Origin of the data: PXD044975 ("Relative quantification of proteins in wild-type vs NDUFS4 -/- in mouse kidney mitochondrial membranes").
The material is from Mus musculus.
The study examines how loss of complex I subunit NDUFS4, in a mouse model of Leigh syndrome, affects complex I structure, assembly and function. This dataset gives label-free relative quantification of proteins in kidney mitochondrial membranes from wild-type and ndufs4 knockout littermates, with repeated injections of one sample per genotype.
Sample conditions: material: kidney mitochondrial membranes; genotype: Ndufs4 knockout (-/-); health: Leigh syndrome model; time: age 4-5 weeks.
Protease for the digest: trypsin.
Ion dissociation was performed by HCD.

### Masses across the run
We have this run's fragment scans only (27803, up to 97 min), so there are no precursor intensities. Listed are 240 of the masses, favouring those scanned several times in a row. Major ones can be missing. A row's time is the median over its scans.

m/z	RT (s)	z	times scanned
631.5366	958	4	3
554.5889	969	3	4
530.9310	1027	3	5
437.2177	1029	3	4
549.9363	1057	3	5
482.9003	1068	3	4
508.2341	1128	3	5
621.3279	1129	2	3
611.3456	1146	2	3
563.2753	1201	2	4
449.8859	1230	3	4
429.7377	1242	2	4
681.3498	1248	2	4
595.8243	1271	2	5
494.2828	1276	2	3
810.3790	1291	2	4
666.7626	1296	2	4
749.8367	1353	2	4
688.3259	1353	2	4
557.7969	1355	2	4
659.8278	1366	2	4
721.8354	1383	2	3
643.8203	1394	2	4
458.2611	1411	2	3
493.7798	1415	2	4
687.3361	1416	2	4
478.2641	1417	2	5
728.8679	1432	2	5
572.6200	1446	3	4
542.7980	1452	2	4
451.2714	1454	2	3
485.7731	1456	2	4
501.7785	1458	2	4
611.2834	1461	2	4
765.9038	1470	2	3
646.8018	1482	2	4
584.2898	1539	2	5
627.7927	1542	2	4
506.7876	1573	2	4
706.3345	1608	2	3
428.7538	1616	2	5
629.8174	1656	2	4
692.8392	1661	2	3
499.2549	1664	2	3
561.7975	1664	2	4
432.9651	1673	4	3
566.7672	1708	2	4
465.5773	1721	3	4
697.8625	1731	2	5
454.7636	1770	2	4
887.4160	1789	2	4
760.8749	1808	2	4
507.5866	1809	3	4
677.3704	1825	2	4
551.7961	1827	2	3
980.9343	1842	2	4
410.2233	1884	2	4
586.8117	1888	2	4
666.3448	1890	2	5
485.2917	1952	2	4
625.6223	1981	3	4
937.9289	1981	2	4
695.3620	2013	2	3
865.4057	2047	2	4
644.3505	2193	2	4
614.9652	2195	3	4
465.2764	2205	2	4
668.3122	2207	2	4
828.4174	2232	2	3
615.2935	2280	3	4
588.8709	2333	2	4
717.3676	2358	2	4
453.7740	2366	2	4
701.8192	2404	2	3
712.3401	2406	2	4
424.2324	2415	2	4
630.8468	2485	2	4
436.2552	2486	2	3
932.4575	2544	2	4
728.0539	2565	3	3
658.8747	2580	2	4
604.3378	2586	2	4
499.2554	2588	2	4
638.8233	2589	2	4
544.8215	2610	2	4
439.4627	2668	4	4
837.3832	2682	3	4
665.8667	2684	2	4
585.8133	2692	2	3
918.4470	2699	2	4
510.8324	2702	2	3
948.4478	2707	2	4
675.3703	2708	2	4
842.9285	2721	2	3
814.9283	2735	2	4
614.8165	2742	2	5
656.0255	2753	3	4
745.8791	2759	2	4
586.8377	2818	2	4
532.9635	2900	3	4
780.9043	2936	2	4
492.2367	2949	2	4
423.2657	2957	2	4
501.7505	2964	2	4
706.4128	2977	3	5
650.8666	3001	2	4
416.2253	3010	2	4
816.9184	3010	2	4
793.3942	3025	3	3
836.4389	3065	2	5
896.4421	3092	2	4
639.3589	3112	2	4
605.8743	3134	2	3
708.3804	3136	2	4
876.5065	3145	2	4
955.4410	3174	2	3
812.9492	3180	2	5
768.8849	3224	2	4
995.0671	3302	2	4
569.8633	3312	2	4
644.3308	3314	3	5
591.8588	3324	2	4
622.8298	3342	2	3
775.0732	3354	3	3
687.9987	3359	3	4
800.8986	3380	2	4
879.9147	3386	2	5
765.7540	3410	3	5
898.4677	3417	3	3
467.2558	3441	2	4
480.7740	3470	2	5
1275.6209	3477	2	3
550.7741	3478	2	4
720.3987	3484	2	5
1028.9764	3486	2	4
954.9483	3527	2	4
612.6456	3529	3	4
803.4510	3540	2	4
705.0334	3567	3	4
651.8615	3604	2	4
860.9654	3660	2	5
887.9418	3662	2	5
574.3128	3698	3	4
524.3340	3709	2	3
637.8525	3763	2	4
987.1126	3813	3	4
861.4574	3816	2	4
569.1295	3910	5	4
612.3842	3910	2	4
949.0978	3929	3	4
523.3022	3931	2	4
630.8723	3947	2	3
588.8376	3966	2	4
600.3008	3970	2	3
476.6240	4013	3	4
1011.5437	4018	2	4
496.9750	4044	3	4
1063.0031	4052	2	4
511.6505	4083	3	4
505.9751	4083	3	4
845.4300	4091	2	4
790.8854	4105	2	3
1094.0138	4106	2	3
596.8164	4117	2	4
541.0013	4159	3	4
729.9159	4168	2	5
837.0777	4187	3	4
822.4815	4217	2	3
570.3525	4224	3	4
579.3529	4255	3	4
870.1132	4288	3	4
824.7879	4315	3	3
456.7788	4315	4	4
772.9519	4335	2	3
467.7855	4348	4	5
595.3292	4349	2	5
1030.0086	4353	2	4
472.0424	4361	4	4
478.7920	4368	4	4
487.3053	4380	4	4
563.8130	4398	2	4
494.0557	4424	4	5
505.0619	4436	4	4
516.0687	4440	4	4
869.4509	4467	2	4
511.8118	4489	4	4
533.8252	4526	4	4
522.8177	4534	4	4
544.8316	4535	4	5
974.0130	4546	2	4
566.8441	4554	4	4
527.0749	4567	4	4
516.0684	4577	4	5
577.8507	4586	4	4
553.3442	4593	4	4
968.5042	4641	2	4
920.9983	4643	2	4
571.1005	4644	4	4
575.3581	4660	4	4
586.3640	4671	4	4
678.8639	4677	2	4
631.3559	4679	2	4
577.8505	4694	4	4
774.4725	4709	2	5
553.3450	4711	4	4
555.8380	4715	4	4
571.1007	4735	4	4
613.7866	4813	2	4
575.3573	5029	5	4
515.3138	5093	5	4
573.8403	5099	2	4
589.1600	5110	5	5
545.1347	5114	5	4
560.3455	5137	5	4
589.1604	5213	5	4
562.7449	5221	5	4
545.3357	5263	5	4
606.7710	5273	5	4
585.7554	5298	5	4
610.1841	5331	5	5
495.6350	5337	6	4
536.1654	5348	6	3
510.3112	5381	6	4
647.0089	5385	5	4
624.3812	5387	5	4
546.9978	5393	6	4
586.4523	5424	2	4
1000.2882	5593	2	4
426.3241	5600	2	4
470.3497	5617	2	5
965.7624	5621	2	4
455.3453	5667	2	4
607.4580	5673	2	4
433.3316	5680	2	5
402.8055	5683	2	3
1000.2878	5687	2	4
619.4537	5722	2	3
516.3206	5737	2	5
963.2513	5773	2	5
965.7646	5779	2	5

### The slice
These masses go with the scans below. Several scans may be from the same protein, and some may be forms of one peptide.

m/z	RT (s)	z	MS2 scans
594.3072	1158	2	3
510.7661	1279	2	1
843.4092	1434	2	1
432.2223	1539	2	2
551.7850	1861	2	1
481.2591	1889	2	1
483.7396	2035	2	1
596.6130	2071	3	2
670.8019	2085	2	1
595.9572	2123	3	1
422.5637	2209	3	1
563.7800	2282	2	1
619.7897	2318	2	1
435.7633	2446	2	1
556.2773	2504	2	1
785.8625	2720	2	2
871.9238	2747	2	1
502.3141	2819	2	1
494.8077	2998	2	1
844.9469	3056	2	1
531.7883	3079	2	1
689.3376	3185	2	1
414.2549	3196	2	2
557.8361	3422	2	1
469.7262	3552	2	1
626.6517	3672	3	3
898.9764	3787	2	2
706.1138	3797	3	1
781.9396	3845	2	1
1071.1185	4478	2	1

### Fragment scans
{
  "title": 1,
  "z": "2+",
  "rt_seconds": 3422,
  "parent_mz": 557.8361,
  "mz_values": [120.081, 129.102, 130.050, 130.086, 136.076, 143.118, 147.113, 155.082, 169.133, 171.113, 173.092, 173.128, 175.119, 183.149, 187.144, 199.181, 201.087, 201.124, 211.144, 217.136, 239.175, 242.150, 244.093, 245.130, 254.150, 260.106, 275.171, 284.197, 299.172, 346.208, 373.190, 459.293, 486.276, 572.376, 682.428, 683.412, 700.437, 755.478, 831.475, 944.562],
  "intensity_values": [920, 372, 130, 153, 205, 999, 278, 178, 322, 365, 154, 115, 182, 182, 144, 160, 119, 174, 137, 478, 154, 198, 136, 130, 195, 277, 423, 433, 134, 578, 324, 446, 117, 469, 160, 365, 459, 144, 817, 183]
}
Suggested sequence: GLIMQLLAGAK
Confidence: 99%
Source protein: Protein transport protein Sec61 subunit alpha isoform 1 (Sec61a1, P61620) (or a close relative)
Ion assignments:
| m/z | ion |
|---|---|
| 129.102 | y1-H2O |
| 130.086 | y1-NH3 |
| 143.118 | a2 |
| 147.113 | y1 |
| 171.113 | b2 |
| 201.124 | y2-NH3 |
| 217.136 | internal IM-CO |
| 242.150 | internal QL |
| 245.130 | internal IM |
| 260.106 | internal MQ |
| 275.171 | y3 |
| 284.197 | b3 |
| 346.208 | y4 |
| 373.190 | internal IMQ |
| 459.293 | y5 |
| 486.276 | internal LIMQ |
| 572.376 | y6 |
| 683.412 | y7-NH3 |
| 700.437 | y7 |
| 831.475 | y8 |
| 944.562 | y9 |

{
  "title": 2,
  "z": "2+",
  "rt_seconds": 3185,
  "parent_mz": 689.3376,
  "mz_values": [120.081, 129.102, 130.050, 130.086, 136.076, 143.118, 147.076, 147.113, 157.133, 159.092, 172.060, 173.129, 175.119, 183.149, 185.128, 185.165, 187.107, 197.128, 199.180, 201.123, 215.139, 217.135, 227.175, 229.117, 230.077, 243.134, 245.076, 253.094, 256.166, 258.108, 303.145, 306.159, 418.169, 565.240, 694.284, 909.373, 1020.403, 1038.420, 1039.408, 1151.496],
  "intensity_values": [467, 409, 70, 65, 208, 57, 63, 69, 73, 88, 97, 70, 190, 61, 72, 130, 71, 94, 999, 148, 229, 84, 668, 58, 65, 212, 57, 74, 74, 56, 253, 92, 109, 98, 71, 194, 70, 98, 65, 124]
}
Suggested sequence: LLLESQEFDHF
Confidence: 99%
Source protein: 2-oxoadipate dehydrogenase complex component E1 (Dhtkd1, A2ATU0)
Ion assignments:
| m/z | ion |
|---|---|
| 120.081 | F immonium |
| 199.180 | a2 |
| 215.139 | internal LE-CO |
| 227.175 | b2 |
| 243.134 | internal LE |
| 253.094 | internal DH |
| 258.108 | internal QE |
| 303.145 | y2 |
| 418.169 | y3 |
| 565.240 | y4 |
| 694.284 | y5 |
| 909.373 | y7 |
| 1020.403 | y8-H2O |
| 1038.420 | y8 |
| 1151.496 | y9 |

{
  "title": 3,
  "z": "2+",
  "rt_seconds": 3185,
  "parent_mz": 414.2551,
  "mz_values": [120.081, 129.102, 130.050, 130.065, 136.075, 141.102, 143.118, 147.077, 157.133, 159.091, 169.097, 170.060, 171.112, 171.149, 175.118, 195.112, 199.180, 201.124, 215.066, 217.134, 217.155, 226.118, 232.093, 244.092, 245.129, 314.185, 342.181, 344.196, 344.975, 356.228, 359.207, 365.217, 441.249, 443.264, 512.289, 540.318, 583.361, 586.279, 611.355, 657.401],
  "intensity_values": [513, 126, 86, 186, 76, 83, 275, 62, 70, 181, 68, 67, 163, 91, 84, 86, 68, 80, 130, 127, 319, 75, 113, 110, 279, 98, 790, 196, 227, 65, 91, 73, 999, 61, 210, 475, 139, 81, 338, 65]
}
Suggested sequence: VAPPFVVV
Confidence: 90%
Source protein: Cytochrome b-c1 complex subunit 8 (Uqcrq, Q9CQ69)
Ion assignments:
| m/z | ion |
|---|---|
| 120.081 | F immonium |
| 143.118 | a2 |
| 171.112 | b2 |
| 217.155 | y2 |
| 342.181 | internal PPF |
| 344.196 | internal PFV |
| 365.217 | b4 |
| 441.249 | internal PPFV |
| 443.264 | internal PFVV |
| 512.289 | b5 |
| 540.318 | internal PPFVV |
| 583.361 | a6 |
| 611.355 | b6 |
| 657.401 | y6 |

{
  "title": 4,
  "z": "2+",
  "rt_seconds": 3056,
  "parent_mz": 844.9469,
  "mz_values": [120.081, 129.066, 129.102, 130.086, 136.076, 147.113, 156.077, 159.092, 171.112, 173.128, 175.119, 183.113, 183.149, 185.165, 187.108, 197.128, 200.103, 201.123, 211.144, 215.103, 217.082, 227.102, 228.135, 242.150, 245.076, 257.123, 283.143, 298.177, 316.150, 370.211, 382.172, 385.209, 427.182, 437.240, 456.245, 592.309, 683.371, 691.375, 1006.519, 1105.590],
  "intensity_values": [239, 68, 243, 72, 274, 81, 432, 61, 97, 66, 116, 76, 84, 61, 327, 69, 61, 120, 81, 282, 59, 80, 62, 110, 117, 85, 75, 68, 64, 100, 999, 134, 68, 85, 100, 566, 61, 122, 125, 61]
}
Suggested sequence: DVLGAQVSEVVPLPEH
Confidence: 99%
Source protein: Methylmalonyl-CoA epimerase, mitochondrial (Mcee, Q9D1I5)
Ion assignments:
| m/z | ion |
|---|---|
| 129.066 | internal GA |
| 156.077 | y1 |
| 171.112 | internal LG |
| 183.149 | internal PL-CO |
| 187.108 | a2 |
| 197.128 | internal VP |
| 200.103 | internal AQ |
| 211.144 | internal PL |
| 215.103 | b2 |
| 217.082 | internal SE |
| 227.102 | internal PE |
| 228.135 | internal QV |
| 242.150 | internal LGA |
| 257.123 | internal GAQ |
| 316.150 | internal VSE |
| 370.211 | internal LGAQ |
| 382.172 | y3 |
| 385.209 | b4 |
| 437.240 | internal PLPE |
| 456.245 | b5 |
| 592.309 | y5 |
| 683.371 | b7 |
| 691.375 | y6 |
| 1006.519 | y9 |
| 1105.590 | y10 |

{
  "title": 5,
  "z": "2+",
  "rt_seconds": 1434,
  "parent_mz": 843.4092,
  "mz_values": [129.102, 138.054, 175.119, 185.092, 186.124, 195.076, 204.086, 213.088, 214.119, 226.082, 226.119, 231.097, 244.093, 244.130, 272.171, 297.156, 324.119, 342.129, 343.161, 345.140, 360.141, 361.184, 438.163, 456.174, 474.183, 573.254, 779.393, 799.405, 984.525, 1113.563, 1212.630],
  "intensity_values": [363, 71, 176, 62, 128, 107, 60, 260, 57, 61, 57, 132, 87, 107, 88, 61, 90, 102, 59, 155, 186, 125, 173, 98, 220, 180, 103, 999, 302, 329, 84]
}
Suggested sequence: [+42.0106]-STENVEGKPNNLGER
Confidence: 99%
Source protein: Isoform 2 of Electrogenic sodium bicarbonate cotransporter 1 (Slc4a4, O88343-2) (or a close relative)
Ion assignments:
| m/z | ion |
|---|---|
| 175.119 | y1 |
| 186.124 | internal GK |
| 213.088 | b2-H2O |
| 214.119 | internal NV |
| 226.082 | internal EN-H2O |
| 231.097 | b2 |
| 244.093 | internal EN |
| 342.129 | b3-H2O |
| 343.161 | internal ENV |
| 345.140 | internal TEN |
| 360.141 | b3 |
| 361.184 | y3 |
| 456.174 | b4-H2O |
| 474.183 | b4 |
| 573.254 | b5 |
| 799.405 | y7 |
| 984.525 | y9 |
| 1113.563 | y10 |
| 1212.630 | y11 |

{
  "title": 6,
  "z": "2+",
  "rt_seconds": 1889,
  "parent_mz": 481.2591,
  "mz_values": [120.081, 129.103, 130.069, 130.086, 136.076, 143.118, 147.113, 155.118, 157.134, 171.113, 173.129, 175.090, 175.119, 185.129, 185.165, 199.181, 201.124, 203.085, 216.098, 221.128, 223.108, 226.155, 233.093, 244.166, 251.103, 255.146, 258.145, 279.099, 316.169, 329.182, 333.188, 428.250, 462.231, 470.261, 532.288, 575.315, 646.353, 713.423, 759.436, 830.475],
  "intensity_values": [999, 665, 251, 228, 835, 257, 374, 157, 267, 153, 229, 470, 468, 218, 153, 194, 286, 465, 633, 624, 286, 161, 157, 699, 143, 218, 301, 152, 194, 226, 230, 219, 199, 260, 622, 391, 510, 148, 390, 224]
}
Suggested sequence: MALALESAR
Confidence: 99%
Source protein: Short-chain specific acyl-CoA dehydrogenase, mitochondrial (Acads, Q07417)
Ion assignments:
| m/z | ion |
|---|---|
| 175.090 | a2 |
| 175.119 | y1 |
| 203.085 | b2 |
| 223.108 | y4-NH3++ |
| 316.169 | b3 |
| 333.188 | y3 |
| 462.231 | y4 |
| 575.315 | y5 |
| 646.353 | y6 |
| 759.436 | y7 |
| 830.475 | y8 |

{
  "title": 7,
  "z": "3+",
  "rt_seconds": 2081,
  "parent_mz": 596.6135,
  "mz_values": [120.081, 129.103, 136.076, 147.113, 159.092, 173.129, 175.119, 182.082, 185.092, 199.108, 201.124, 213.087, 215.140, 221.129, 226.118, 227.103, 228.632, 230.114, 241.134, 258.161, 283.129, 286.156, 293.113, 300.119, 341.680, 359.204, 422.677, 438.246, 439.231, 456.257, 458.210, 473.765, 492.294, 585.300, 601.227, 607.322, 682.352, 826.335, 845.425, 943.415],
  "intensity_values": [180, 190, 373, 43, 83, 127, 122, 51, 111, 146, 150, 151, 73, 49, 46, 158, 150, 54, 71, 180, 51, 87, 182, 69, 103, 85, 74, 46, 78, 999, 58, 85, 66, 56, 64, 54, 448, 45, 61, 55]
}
Suggested sequence: PDSWDKDVYPEPPSR
Confidence: 99%
Source protein: NADH dehydrogenase [ubiquinone] 1 beta subcomplex subunit 10 (Ndufb10, Q9DCS9)
Ion assignments:
| m/z | ion |
|---|---|
| 136.076 | Y immonium |
| 159.092 | W immonium |
| 175.119 | y1 |
| 185.092 | a2 |
| 199.108 | internal PE-CO |
| 213.087 | b2 |
| 227.103 | internal PE |
| 228.632 | y4++ |
| 300.119 | b3 |
| 341.680 | y6++ |
| 359.204 | y3 |
| 422.677 | b7++ |
| 438.246 | y4-H2O |
| 439.231 | y4-NH3 |
| 456.257 | y4 |
| 585.300 | y5 |
| 601.227 | b5 |
| 682.352 | y6 |
| 826.335 | b7-H2O |
| 943.415 | b8 |

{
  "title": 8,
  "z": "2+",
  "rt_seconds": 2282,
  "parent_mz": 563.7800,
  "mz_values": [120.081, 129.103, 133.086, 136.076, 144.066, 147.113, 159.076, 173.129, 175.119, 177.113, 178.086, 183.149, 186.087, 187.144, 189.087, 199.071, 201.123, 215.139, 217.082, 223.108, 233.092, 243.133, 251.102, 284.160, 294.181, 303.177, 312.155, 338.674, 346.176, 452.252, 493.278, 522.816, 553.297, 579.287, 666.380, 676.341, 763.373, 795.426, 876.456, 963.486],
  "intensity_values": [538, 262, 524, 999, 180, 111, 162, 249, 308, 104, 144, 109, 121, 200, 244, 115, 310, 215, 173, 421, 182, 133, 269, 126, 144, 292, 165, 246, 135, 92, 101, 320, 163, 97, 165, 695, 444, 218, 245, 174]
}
Suggested sequence: YSLSPFEQR
Confidence: 99%
Source protein: Cytochrome b-c1 complex subunit 8 (Uqcrq, Q9CQ69)
Ion assignments:
| m/z | ion |
|---|---|
| 120.081 | F immonium |
| 136.076 | Y immonium |
| 173.129 | internal SL-CO |
| 175.119 | y1 |
| 201.123 | internal SL |
| 223.108 | a2 |
| 233.092 | b2-H2O |
| 251.102 | b2 |
| 303.177 | y2 |
| 338.674 | y5++ |
| 346.176 | b3-H2O |
| 579.287 | y4 |
| 676.341 | y5 |
| 763.373 | y6 |
| 876.456 | y7 |
| 963.486 | y8 |

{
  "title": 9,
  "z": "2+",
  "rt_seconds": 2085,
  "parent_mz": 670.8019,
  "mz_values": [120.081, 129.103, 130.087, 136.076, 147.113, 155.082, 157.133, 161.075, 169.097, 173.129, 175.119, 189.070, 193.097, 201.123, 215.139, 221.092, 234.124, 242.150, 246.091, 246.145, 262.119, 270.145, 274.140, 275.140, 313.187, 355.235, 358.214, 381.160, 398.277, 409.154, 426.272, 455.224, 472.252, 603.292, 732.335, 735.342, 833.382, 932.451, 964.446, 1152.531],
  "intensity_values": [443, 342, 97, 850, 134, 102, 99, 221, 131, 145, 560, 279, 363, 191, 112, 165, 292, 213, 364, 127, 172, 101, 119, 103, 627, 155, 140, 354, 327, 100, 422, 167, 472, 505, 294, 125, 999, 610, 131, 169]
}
Suggested sequence: GMGYVTEMPAER
Confidence: 99%
Source protein: Short-chain specific acyl-CoA dehydrogenase, mitochondrial (Acads, Q07417)
Ion assignments:
| m/z | ion |
|---|---|
| 136.076 | Y immonium |
| 161.075 | a2 |
| 169.097 | internal PA |
| 173.129 | internal VT-CO |
| 175.119 | y1 |
| 189.070 | b2 |
| 193.097 | internal GY-CO |
| 201.123 | internal VT |
| 221.092 | internal GY |
| 246.091 | b3 |
| 381.160 | a4 |
| 409.154 | b4 |
| 455.224 | y4-NH3 |
| 472.252 | y4 |
| 603.292 | y5 |
| 732.335 | y6 |
| 833.382 | y7 |
| 932.451 | y8 |
| 1152.531 | y10 |

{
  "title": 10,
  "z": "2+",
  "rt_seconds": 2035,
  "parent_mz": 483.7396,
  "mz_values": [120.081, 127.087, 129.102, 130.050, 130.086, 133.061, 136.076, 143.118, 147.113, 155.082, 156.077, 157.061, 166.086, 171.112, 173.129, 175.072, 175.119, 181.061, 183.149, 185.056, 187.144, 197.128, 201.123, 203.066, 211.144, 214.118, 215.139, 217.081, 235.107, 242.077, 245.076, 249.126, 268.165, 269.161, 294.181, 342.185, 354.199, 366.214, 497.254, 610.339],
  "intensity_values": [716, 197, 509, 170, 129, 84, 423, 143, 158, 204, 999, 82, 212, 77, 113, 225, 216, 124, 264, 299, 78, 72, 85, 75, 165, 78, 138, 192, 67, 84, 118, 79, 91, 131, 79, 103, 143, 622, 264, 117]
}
Suggested sequence: DSGPLMPLH
Confidence: 99%
Source protein: Transmembrane protein 14C (Tmem14c, Q9CQN6)
Ion assignments:
| m/z | ion |
|---|---|
| 156.077 | y1 |
| 175.072 | a2 |
| 185.056 | b2-H2O |
| 203.066 | b2 |
| 242.077 | b3-H2O |
| 268.165 | internal GPL |
| 269.161 | y2 |
| 342.185 | internal PLM |
| 354.199 | y6++ |
| 366.214 | y3 |
| 497.254 | y4 |
| 610.339 | y5 |

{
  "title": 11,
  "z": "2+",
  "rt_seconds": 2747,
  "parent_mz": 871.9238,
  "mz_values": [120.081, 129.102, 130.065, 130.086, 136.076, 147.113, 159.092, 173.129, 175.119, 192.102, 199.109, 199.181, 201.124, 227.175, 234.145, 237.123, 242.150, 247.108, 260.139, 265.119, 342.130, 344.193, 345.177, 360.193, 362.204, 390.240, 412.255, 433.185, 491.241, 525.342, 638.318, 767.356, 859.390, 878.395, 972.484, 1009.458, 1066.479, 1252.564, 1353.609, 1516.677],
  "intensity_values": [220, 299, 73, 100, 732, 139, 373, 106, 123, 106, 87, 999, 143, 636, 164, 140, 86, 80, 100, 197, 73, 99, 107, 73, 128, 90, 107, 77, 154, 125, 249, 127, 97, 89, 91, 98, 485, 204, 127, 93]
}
Suggested sequence: LIYTWGNQEFEQSK
Confidence: 99%
Source protein: Cytochrome b-c1 complex subunit 8 (Uqcrq, Q9CQ69)
Ion assignments:
| m/z | ion |
|---|---|
| 120.081 | F immonium |
| 129.102 | y1-H2O |
| 130.086 | y1-NH3 |
| 136.076 | Y immonium |
| 147.113 | y1 |
| 159.092 | W immonium |
| 199.181 | a2 |
| 227.175 | b2 |
| 234.145 | y2 |
| 237.123 | internal YT-CO |
| 247.108 | internal YT-H2O |
| 265.119 | internal YT |
| 344.193 | y3-H2O |
| 345.177 | y3-NH3 |
| 362.204 | y3 |
| 390.240 | b3 |
| 638.318 | y5 |
| 767.356 | y6 |
| 878.395 | y7-NH3 |
| 1009.458 | y8 |
| 1066.479 | y9 |
| 1252.564 | y10 |
| 1353.609 | y11 |
| 1516.677 | y12 |

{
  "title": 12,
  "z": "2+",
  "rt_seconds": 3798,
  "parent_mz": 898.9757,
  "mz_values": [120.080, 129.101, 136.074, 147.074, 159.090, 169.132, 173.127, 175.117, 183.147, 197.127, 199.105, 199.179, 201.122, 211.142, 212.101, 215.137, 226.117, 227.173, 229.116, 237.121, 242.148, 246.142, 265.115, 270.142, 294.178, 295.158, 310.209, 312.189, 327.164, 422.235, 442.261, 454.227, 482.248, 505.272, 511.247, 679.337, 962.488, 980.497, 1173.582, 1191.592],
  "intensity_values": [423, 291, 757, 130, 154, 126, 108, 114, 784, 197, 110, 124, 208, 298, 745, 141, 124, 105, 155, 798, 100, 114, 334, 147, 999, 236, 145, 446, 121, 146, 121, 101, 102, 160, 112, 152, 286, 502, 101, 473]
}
Suggested sequence: TPAPSPQTSLPNPITYL
Confidence: 90%
Source protein: NADH dehydrogenase [ubiquinone] 1 beta subcomplex subunit 10 (Ndufb10, Q9DCS9)
Ion assignments:
| m/z | ion |
|---|---|
| 136.074 | Y immonium |
| 199.105 | b2 |
| 242.148 | a3 |
| 270.142 | b3 |
| 294.178 | internal PIT-H2O |
| 312.189 | internal PIT |
| 327.164 | internal PQT |
| 422.235 | internal LPNP |
| 454.227 | b5 |
| 511.247 | internal PSPQT |
| 679.337 | b7 |
| 962.488 | b10-H2O |
| 980.497 | b10 |
| 1173.582 | b12-H2O |
| 1191.592 | b12 |

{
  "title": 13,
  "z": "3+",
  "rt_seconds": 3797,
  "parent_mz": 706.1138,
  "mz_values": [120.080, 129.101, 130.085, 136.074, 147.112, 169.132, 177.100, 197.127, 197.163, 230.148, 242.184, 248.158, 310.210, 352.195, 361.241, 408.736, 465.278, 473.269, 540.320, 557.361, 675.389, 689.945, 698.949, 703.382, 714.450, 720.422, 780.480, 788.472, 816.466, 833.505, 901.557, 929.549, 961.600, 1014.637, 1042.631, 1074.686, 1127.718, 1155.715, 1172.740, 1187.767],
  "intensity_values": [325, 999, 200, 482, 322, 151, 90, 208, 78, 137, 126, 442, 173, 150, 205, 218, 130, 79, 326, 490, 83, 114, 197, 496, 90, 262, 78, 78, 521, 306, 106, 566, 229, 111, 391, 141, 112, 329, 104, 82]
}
Suggested sequence: RALAQYLLLLKLYPVLTK
Confidence: 99%
Source protein: Peroxisomal membrane protein 2 (Pxmp2, Q5D073)
Ion assignments:
| m/z | ion |
|---|---|
| 129.101 | y1-H2O |
| 130.085 | y1-NH3 |
| 136.074 | Y immonium |
| 147.112 | y1 |
| 169.132 | internal PV-CO |
| 197.127 | internal PV |
| 230.148 | y2-H2O |
| 242.184 | internal LK |
| 248.158 | y2 |
| 310.210 | internal PVL |
| 352.195 | b6++ |
| 361.241 | y3 |
| 408.736 | b7++ |
| 465.278 | b8++ |
| 473.269 | internal LYPV |
| 540.320 | b5 |
| 557.361 | y5 |
| 675.389 | a6 |
| 689.945 | b12-H2O++ |
| 698.949 | b12++ |
| 703.382 | b6 |
| 720.422 | y6 |
| 780.480 | b13++ |
| 788.472 | a7 |
| 816.466 | b7 |
| 833.505 | y7 |
| 901.557 | a8 |
| 929.549 | b8 |
| 961.600 | y8 |
| 1014.637 | a9 |
| 1042.631 | b9 |
| 1074.686 | y9 |
| 1127.718 | a10 |
| 1155.715 | b10 |
| 1187.767 | y10 |

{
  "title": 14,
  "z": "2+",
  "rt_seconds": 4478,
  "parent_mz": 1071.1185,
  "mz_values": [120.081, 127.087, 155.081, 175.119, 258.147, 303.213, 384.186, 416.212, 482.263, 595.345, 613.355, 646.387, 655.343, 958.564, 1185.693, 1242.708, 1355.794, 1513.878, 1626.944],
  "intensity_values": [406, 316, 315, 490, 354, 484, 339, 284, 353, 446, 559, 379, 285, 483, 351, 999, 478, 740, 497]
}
Suggested sequence: AVSSGILSALGNLLAQTIEKR
Confidence: 99%
Source protein: Peroxisomal membrane protein 2 (Pxmp2, Q5D073)
Ion assignments:
| m/z | ion |
|---|---|
| 175.119 | y1 |
| 258.147 | b3 |
| 303.213 | y2 |
| 384.186 | b5-H2O |
| 613.355 | y11-NH3++ |
| 646.387 | y5 |
| 958.564 | y8 |
| 1185.693 | y10 |
| 1242.708 | y11 |
| 1355.794 | y12 |
| 1513.878 | y14 |
| 1626.944 | y15 |

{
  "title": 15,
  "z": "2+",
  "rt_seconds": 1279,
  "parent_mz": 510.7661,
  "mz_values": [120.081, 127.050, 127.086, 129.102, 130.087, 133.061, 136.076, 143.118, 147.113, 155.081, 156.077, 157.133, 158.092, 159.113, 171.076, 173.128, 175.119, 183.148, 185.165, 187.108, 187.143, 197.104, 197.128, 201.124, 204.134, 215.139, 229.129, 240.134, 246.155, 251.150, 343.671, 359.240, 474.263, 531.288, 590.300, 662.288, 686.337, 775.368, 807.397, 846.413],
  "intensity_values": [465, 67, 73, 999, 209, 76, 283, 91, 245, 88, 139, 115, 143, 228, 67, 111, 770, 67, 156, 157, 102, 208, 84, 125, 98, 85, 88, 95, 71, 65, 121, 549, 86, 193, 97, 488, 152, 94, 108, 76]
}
Suggested sequence: GREFGN[+0.9840]LAR
Confidence: 99%
Source protein: Cytochrome b-c1 complex subunit 8 (Uqcrq, Q9CQ69)
Ion assignments:
| m/z | ion |
|---|---|
| 120.081 | F immonium |
| 158.092 | y1-NH3 |
| 175.119 | y1 |
| 197.104 | b2-NH3 |
| 229.129 | y2-NH3 |
| 246.155 | y2 |
| 359.240 | y3 |
| 474.263 | y4 |
| 531.288 | y5 |
| 662.288 | b6 |
| 775.368 | b7 |
| 807.397 | y7 |
| 846.413 | b8 |

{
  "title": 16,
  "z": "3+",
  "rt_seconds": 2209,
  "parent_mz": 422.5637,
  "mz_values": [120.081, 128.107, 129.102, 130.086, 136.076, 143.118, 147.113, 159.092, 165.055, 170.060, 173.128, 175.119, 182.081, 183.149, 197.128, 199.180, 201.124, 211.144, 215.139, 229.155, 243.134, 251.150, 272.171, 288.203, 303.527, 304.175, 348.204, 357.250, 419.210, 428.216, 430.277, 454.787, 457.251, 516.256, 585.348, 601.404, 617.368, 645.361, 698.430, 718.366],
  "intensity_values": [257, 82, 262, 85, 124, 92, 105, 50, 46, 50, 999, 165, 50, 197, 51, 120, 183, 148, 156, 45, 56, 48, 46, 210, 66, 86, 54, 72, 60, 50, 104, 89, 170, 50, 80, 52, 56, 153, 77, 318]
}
Suggested sequence: TVPLHPYWPR
Confidence: 99%
Source protein: 3-beta-hydroxysteroid-Delta(8),Delta(7)-isomerase (Ebp, P70245)
Ion assignments:
| m/z | ion |
|---|---|
| 136.076 | Y immonium |
| 159.092 | W immonium |
| 173.128 | a2 |
| 175.119 | y1 |
| 183.149 | internal PL-CO |
| 197.128 | internal VP |
| 201.124 | b2 |
| 211.144 | internal PL |
| 251.150 | internal LH |
| 272.171 | y2 |
| 348.204 | internal PLH |
| 428.216 | y6++ |
| 718.366 | y5 |

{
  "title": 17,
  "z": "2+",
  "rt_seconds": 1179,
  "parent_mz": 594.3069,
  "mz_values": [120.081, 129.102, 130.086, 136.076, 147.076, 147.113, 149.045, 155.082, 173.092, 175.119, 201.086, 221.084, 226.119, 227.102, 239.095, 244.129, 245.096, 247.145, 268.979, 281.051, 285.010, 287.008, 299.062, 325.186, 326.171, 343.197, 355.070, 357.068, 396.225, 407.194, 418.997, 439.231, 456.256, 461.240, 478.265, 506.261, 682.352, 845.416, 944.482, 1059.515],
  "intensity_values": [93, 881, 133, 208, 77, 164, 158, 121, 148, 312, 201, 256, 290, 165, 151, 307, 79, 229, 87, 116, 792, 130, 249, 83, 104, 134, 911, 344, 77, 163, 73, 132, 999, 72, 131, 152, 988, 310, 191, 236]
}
Relative to scan 7, the neutral mass is about 600.22 Da lighter. Recurring here: scan 7's y1, y4 and y6. Moved by the same mass: that scan's b8 to 343.197 (b3 here).
Suggested sequence: KDVYPEPPSR
Confidence: 99%
Source protein: NADH dehydrogenase [ubiquinone] 1 beta subcomplex subunit 10 (Ndufb10, Q9DCS9)
Ion assignments:
| m/z | ion |
|---|---|
| 136.076 | Y immonium |
| 175.119 | y1 |
| 226.119 | b2-H2O |
| 227.102 | b2-NH3 |
| 244.129 | b2 |
| 325.186 | b3-H2O |
| 326.171 | b3-NH3 |
| 343.197 | b3 |
| 439.231 | y4-NH3 |
| 456.256 | y4 |
| 478.265 | a4 |
| 506.261 | b4 |
| 682.352 | y6 |
| 845.416 | y7 |
| 944.482 | y8 |
| 1059.515 | y9 |

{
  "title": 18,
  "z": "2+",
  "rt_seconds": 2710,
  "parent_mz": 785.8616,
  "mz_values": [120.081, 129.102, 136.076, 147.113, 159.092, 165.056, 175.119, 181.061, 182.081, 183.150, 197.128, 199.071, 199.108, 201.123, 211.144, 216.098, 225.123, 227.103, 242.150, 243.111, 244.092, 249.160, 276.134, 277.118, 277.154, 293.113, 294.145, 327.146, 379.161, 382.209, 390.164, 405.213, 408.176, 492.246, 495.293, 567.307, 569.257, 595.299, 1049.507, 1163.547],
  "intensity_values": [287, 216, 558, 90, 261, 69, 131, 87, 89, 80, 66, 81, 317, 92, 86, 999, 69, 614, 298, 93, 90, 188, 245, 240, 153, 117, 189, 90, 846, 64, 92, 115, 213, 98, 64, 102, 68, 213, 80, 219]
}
Suggested sequence: GTWIHPEIDNPEY
Confidence: 85%
Source protein: Calreticulin (Calr, P14211)
Ion assignments:
| m/z | ion |
|---|---|
| 136.076 | Y immonium |
| 159.092 | W immonium |
| 182.081 | y1 |
| 293.113 | y2-H2O |
| 327.146 | b3-H2O |
| 390.164 | y3-H2O |
| 408.176 | y3 |
| 567.307 | a5 |
| 569.257 | internal PEIDN |
| 595.299 | b5 |
| 1049.507 | b9 |
| 1163.547 | b10 |

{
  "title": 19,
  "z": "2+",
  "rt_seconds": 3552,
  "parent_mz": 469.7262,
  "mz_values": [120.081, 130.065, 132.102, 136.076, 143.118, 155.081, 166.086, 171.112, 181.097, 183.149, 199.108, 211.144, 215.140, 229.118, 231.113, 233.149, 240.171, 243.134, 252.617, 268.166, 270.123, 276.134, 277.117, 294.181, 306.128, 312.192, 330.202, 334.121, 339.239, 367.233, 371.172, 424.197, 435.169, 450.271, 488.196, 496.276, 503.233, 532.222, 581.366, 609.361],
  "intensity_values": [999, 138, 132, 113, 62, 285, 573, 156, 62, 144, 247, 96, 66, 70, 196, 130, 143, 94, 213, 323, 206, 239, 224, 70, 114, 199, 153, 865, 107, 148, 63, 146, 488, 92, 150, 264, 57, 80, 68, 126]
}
Suggested sequence: M[+15.9949]WTPLQF
Confidence: 95%
Source protein: Peroxisomal membrane protein 2 (Pxmp2, Q5D073)
Ion assignments:
| m/z | ion |
|---|---|
| 120.081 | F immonium |
| 166.086 | y1 |
| 171.112 | internal TP-CO |
| 181.097 | internal TP-H2O |
| 183.149 | internal PL-CO |
| 199.108 | internal TP |
| 211.144 | internal PL |
| 270.123 | b2-CH4SO |
| 276.134 | y2-H2O |
| 277.117 | y2-NH3 |
| 294.181 | internal TPL-H2O |
| 306.128 | a2 |
| 312.192 | internal TPL |
| 334.121 | b2 |
| 371.172 | b3-CH4SO |
| 435.169 | b3 |
| 532.222 | b4 |

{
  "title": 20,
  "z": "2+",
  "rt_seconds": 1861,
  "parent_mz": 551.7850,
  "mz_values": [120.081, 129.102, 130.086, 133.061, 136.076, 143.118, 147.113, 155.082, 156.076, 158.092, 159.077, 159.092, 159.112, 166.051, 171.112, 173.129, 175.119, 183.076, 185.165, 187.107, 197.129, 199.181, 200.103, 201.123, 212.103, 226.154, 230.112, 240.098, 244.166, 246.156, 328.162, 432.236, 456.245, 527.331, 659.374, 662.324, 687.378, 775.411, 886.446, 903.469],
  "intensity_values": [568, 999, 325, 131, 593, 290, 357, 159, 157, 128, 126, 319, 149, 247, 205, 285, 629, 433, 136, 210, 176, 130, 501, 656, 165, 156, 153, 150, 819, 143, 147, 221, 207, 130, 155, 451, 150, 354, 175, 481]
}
Suggested sequence: AQQLTEWAR
Confidence: 99%
Source protein: Protein kinase C and casein kinase substrate in neurons protein 2 (Pacsin2, Q9WVE8)
Ion assignments:
| m/z | ion |
|---|---|
| 158.092 | y1-NH3 |
| 159.092 | W immonium |
| 175.119 | y1 |
| 183.076 | b2-NH3 |
| 200.103 | b2 |
| 246.156 | y2 |
| 328.162 | b3 |
| 432.236 | y3 |
| 662.324 | y5 |
| 775.411 | y6 |
| 886.446 | y7-NH3 |
| 903.469 | y7 |

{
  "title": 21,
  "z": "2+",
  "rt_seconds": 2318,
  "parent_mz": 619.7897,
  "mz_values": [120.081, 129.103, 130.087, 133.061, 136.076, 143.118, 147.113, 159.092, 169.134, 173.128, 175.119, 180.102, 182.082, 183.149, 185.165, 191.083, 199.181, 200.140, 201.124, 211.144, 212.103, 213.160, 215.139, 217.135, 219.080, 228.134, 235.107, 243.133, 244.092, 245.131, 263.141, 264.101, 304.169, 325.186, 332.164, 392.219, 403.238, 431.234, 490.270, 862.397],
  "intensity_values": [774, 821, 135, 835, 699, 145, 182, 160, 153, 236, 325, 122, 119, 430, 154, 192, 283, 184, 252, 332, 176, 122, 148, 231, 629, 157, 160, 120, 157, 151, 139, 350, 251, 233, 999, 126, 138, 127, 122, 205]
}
Suggested sequence: DFKVDQEIMN
Confidence: 70%
Source protein: NADH dehydrogenase [ubiquinone] 1 beta subcomplex subunit 10 (Ndufb10, Q9DCS9), if the peptide is right
Ion assignments:
| m/z | ion |
|---|---|
| 120.081 | F immonium |
| 133.061 | y1 |
| 235.107 | a2 |
| 264.101 | y2 |
| 490.270 | b4 |
| 862.397 | b7 |

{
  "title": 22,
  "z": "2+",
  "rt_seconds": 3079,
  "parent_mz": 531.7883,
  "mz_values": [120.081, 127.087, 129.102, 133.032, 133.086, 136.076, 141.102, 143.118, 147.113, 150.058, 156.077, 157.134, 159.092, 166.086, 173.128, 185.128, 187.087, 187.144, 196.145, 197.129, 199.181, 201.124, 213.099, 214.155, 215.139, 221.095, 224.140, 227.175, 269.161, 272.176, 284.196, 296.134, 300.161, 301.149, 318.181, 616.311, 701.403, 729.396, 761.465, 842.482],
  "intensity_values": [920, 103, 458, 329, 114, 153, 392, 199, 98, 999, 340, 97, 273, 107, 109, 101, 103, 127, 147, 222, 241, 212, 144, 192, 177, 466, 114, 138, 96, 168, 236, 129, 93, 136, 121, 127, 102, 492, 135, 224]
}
Suggested sequence: KMGELGLLAM
Confidence: 85%
Source protein: Short-chain specific acyl-CoA dehydrogenase, mitochondrial (Acads, Q07417)
Ion assignments:
| m/z | ion |
|---|---|
| 150.058 | y1 |
| 221.095 | y2 |
| 284.196 | internal LGL |
| 616.311 | b6 |
| 701.403 | a7 |
| 729.396 | b7 |
| 842.482 | b8 |

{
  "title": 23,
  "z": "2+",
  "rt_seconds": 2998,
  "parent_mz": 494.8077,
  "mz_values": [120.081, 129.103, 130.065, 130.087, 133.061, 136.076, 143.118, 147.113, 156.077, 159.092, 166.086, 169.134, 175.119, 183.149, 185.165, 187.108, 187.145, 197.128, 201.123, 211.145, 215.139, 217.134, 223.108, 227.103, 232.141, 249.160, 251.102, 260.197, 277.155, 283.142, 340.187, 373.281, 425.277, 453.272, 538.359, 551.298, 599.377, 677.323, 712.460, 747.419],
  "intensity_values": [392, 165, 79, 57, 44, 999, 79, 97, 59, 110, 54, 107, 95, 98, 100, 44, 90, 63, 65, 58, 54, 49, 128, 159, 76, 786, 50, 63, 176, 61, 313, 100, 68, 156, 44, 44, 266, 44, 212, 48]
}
Suggested sequence: YILPELLK
Confidence: 99%
Source protein: Branched-chain alpha-ketoacid dehydrogenase kinase (Bckdk, O55028)
Ion assignments:
| m/z | ion |
|---|---|
| 129.103 | y1-H2O |
| 130.087 | y1-NH3 |
| 136.076 | Y immonium |
| 147.113 | y1 |
| 183.149 | internal LP-CO |
| 211.145 | internal LP |
| 227.103 | internal PE |
| 249.160 | a2 |
| 260.197 | y2 |
| 277.155 | b2 |
| 340.187 | internal LPE |
| 373.281 | y3 |
| 453.272 | internal ILPE |
| 599.377 | y5 |
| 712.460 | y6 |

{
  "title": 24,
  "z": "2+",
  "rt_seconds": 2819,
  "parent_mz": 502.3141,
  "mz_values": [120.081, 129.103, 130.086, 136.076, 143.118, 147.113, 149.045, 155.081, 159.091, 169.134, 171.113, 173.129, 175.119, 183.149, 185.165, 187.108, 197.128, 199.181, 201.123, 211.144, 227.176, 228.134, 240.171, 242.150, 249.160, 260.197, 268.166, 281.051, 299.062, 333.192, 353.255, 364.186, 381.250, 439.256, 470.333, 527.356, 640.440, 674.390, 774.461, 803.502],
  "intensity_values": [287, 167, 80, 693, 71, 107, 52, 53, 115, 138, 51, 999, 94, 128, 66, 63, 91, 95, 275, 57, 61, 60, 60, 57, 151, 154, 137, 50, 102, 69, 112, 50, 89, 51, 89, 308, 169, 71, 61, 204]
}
Suggested sequence: SLYLGPILK
Confidence: 99%
Source protein: Short-chain specific acyl-CoA dehydrogenase, mitochondrial (Acads, Q07417)
Ion assignments:
| m/z | ion |
|---|---|
| 129.103 | y1-H2O |
| 130.086 | y1-NH3 |
| 136.076 | Y immonium |
| 143.118 | internal LG-CO |
| 147.113 | y1 |
| 155.081 | internal GP |
| 171.113 | internal LG |
| 173.129 | a2 |
| 183.149 | internal PI-CO |
| 199.181 | internal IL-CO |
| 201.123 | b2 |
| 211.144 | internal PI |
| 227.176 | internal IL |
| 260.197 | y2 |
| 268.166 | internal LGP |
| 364.186 | b3 |
| 381.250 | internal LGPI |
| 470.333 | y4 |
| 527.356 | y5 |
| 640.440 | y6 |
| 803.502 | y7 |

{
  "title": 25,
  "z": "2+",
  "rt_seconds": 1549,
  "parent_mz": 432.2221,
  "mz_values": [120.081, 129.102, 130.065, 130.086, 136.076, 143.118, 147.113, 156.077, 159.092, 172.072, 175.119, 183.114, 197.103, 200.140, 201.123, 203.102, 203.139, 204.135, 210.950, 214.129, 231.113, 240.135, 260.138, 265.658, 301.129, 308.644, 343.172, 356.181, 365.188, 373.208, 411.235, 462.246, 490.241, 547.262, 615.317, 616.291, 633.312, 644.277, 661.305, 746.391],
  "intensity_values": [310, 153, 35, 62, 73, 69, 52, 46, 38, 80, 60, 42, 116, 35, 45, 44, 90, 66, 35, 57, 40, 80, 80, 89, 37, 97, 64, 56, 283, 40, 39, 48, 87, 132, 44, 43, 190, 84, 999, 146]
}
Suggested sequence: GREFGNLA
Confidence: 98%
Source protein: Cytochrome b-c1 complex subunit 8 (Uqcrq, Q9CQ69)
Ion assignments:
| m/z | ion |
|---|---|
| 120.081 | F immonium |
| 172.072 | internal GN |
| 197.103 | b2-NH3 |
| 203.139 | y2 |
| 214.129 | b2 |
| 343.172 | b3 |
| 462.246 | a4 |
| 490.241 | b4 |
| 547.262 | b5 |
| 633.312 | a6 |
| 644.277 | b6-NH3 |
| 661.305 | b6 |

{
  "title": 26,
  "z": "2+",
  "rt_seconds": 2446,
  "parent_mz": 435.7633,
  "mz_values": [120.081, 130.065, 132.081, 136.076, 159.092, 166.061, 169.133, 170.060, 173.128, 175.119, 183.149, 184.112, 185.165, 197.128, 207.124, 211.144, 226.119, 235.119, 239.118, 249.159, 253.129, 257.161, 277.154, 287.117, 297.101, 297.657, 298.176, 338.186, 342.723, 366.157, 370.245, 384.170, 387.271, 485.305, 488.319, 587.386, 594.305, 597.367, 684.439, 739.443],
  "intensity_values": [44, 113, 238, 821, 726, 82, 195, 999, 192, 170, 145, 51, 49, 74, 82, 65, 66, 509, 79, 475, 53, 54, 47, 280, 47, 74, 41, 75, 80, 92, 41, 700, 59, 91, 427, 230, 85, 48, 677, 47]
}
Suggested sequence: WPVTLVR
Confidence: 99%
Source protein: NADH dehydrogenase [ubiquinone] 1 beta subcomplex subunit 10 (Ndufb10, Q9DCS9)
Ion assignments:
| m/z | ion |
|---|---|
| 159.092 | W immonium |
| 175.119 | y1 |
| 257.161 | y2-NH3 |
| 298.176 | internal PVT |
| 342.723 | y6++ |
| 370.245 | y3-NH3 |
| 387.271 | y3 |
| 488.319 | y4 |
| 587.386 | y5 |
| 684.439 | y6 |

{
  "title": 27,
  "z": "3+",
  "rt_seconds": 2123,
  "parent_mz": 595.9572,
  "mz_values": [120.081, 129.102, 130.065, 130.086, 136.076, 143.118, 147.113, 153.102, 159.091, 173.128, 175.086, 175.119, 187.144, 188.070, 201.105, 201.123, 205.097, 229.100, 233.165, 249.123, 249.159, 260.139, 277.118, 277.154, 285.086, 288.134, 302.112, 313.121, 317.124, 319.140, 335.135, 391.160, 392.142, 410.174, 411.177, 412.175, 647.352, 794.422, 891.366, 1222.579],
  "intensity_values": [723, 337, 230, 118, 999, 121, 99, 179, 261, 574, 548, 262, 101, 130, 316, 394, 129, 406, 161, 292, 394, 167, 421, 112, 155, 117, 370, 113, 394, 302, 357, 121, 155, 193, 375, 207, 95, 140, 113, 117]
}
Suggested sequence: IYTWGNQEFEQSKR
Confidence: 70%
Source protein: Cytochrome b-c1 complex subunit 8 (Uqcrq, Q9CQ69), if the peptide is right
Ion assignments:
| m/z | ion |
|---|---|
| 120.081 | F immonium |
| 136.076 | Y immonium |
| 159.091 | W immonium |
| 175.119 | y1 |
| 249.159 | a2 |
| 277.154 | b2 |
| 647.352 | y5 |
| 794.422 | y6 |
| 1222.579 | y10 |

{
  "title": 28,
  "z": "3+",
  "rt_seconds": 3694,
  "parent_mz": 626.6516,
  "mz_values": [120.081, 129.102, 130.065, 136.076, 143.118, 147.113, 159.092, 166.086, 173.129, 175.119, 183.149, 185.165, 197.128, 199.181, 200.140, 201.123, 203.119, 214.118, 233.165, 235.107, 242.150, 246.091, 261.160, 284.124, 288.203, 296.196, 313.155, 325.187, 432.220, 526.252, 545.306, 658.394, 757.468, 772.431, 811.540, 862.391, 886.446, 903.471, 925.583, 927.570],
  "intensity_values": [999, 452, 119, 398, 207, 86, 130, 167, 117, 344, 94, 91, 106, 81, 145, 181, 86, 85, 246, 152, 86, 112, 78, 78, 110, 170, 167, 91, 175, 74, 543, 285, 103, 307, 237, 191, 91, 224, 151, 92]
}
Suggested sequence: DFKVDQEIMNIIQER
Confidence: 99%
Source protein: NADH dehydrogenase [ubiquinone] 1 beta subcomplex subunit 10 (Ndufb10, Q9DCS9)
Ion assignments:
| m/z | ion |
|---|---|
| 120.081 | F immonium |
| 175.119 | y1 |
| 235.107 | a2 |
| 242.150 | internal IQ |
| 246.091 | internal MN |
| 432.220 | y3 |
| 545.306 | y4 |
| 658.394 | y5 |
| 772.431 | y6 |
| 862.391 | b7 |
| 886.446 | y7-NH3 |
| 903.471 | y7 |

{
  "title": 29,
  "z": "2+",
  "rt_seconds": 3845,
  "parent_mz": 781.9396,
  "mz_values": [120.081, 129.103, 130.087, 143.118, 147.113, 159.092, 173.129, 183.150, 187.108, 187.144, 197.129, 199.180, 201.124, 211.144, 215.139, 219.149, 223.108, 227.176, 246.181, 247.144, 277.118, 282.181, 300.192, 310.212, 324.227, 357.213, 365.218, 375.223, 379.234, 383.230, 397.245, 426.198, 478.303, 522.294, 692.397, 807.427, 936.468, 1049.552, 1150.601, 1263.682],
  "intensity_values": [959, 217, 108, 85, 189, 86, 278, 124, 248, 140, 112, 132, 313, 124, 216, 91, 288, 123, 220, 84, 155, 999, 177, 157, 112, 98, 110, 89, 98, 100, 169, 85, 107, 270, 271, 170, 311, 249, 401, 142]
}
Suggested sequence: VSILTIEDGIFEVK
Confidence: 99%
Source protein: Heat shock cognate 71 kDa protein (Hspa8, P63017) (or a close relative)
Ion assignments:
| m/z | ion |
|---|---|
| 120.081 | F immonium |
| 129.103 | y1-H2O |
| 130.087 | y1-NH3 |
| 147.113 | y1 |
| 173.129 | internal SI-CO |
| 187.108 | b2 |
| 187.144 | internal LT-CO |
| 197.129 | internal LT-H2O |
| 199.180 | internal IL-CO |
| 201.124 | internal SI |
| 215.139 | internal LT |
| 227.176 | internal IL |
| 246.181 | y2 |
| 277.118 | internal FE |
| 282.181 | b3-H2O |
| 300.192 | b3 |
| 357.213 | y3-H2O |
| 375.223 | y3 |
| 522.294 | y4 |
| 692.397 | y6 |
| 807.427 | y7 |
| 936.468 | y8 |
| 1049.552 | y9 |
| 1150.601 | y10 |
| 1263.682 | y11 |

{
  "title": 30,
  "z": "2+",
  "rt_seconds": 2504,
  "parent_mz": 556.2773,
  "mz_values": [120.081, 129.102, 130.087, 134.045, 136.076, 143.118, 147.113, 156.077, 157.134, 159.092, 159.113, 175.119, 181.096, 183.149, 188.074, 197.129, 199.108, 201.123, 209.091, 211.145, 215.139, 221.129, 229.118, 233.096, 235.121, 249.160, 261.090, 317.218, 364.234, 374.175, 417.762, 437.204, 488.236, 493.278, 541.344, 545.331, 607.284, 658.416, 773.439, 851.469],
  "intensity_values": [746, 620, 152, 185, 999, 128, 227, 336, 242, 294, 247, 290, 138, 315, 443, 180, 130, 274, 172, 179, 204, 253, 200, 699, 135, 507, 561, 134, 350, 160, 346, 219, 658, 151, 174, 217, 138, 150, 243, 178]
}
Suggested sequence: MELLHPLGSD
Confidence: 50%
Source protein: Methylmalonyl-CoA epimerase, mitochondrial (Mcee, Q9D1I5), if the peptide is right
Ion assignments:
| m/z | ion |
|---|---|
| 134.045 | y1 |
| 233.096 | a2 |
| 261.090 | b2 |
| 364.234 | internal LLH |
| 374.175 | b3 |
| 488.236 | y5 |
| 493.278 | internal ELLH |
| 607.284 | y6-H2O |
| 851.469 | y8 |

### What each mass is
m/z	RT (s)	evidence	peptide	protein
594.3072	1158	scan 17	KDVYPEPPSR	Ndufb10
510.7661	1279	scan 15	GREFGN[+0.9840]LAR	Uqcrq
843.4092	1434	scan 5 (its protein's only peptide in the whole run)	[+42.0106]-STENVEGKPNNLGER	Slc4a4 (or a close relative) (rests on one peptide)
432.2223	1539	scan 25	GREFGNLA	Uqcrq
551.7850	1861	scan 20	AQQLTEWAR	Pacsin2
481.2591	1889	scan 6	MALALESAR	Acads
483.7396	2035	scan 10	DSGPLMPLH	Tmem14c
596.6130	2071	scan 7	PDSWDKDVYPEPPSR	Ndufb10
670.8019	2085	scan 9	GMGYVTEMPAER	Acads
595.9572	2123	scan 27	IYTWGNQEFEQSKR (uncertain)	Uqcrq, if the peptide is right
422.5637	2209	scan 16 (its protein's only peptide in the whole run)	TVPLHPYWPR	Ebp (rests on one peptide)
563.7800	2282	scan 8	YSLSPFEQR	Uqcrq
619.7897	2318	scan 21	DFKVDQEIMN (uncertain)	Ndufb10, if the peptide is right
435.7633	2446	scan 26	WPVTLVR	Ndufb10
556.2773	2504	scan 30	MELLHPLGSD (uncertain)	Mcee, if the peptide is right
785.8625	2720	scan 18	GTWIHPEIDNPEY	Calr
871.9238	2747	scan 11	LIYTWGNQEFEQSK	Uqcrq
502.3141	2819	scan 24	SLYLGPILK	Acads
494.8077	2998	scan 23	YILPELLK	Bckdk
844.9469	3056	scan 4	DVLGAQVSEVVPLPEH	Mcee
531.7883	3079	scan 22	KMGELGLLAM	Acads
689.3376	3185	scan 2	LLLESQEFDHF	Dhtkd1
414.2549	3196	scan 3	VAPPFVVV	Uqcrq
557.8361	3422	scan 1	GLIMQLLAGAK	Sec61a1 (or a close relative)
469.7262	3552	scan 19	M[+15.9949]WTPLQF	Pxmp2
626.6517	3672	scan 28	DFKVDQEIMNIIQER	Ndufb10
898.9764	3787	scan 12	TPAPSPQTSLPNPITYL	Ndufb10
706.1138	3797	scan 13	RALAQYLLLLKLYPVLTK	Pxmp2
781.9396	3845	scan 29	VSILTIEDGIFEVK	Hspa8 (or a close relative)
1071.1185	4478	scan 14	AVSSGILSALGNLLAQTIEKR	Pxmp2

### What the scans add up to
- Scans 3, 8, 11, 15 and 25: 5 peptides of Cytochrome b-c1 complex subunit 8 (Uqcrq, Q9CQ69). These scans cover residues 2-10, 17-25, 49-56 and 58-71 of its 82 residues. Scan 27 may belong here too.
- Scans 6, 9, 22 and 24: 4 peptides of Short-chain specific acyl-CoA dehydrogenase, mitochondrial (Acads, Q07417). These scans cover residues 73-82, 121-129, 317-325 and 369-380 of its 412 residues.
- Scans 7, 12, 17, 26 and 28: 5 peptides of NADH dehydrogenase [ubiquinone] 1 beta subcomplex subunit 10 (Ndufb10, Q9DCS9). These scans cover residues 2-33, 43-49 and 95-109 of its 176 residues. Scan 21 may belong here too.
- Scans 13, 14 and 19: 3 peptides of Peroxisomal membrane protein 2 (Pxmp2, Q5D073). These scans cover residues 20-58 and 156-162 of its 193 residues.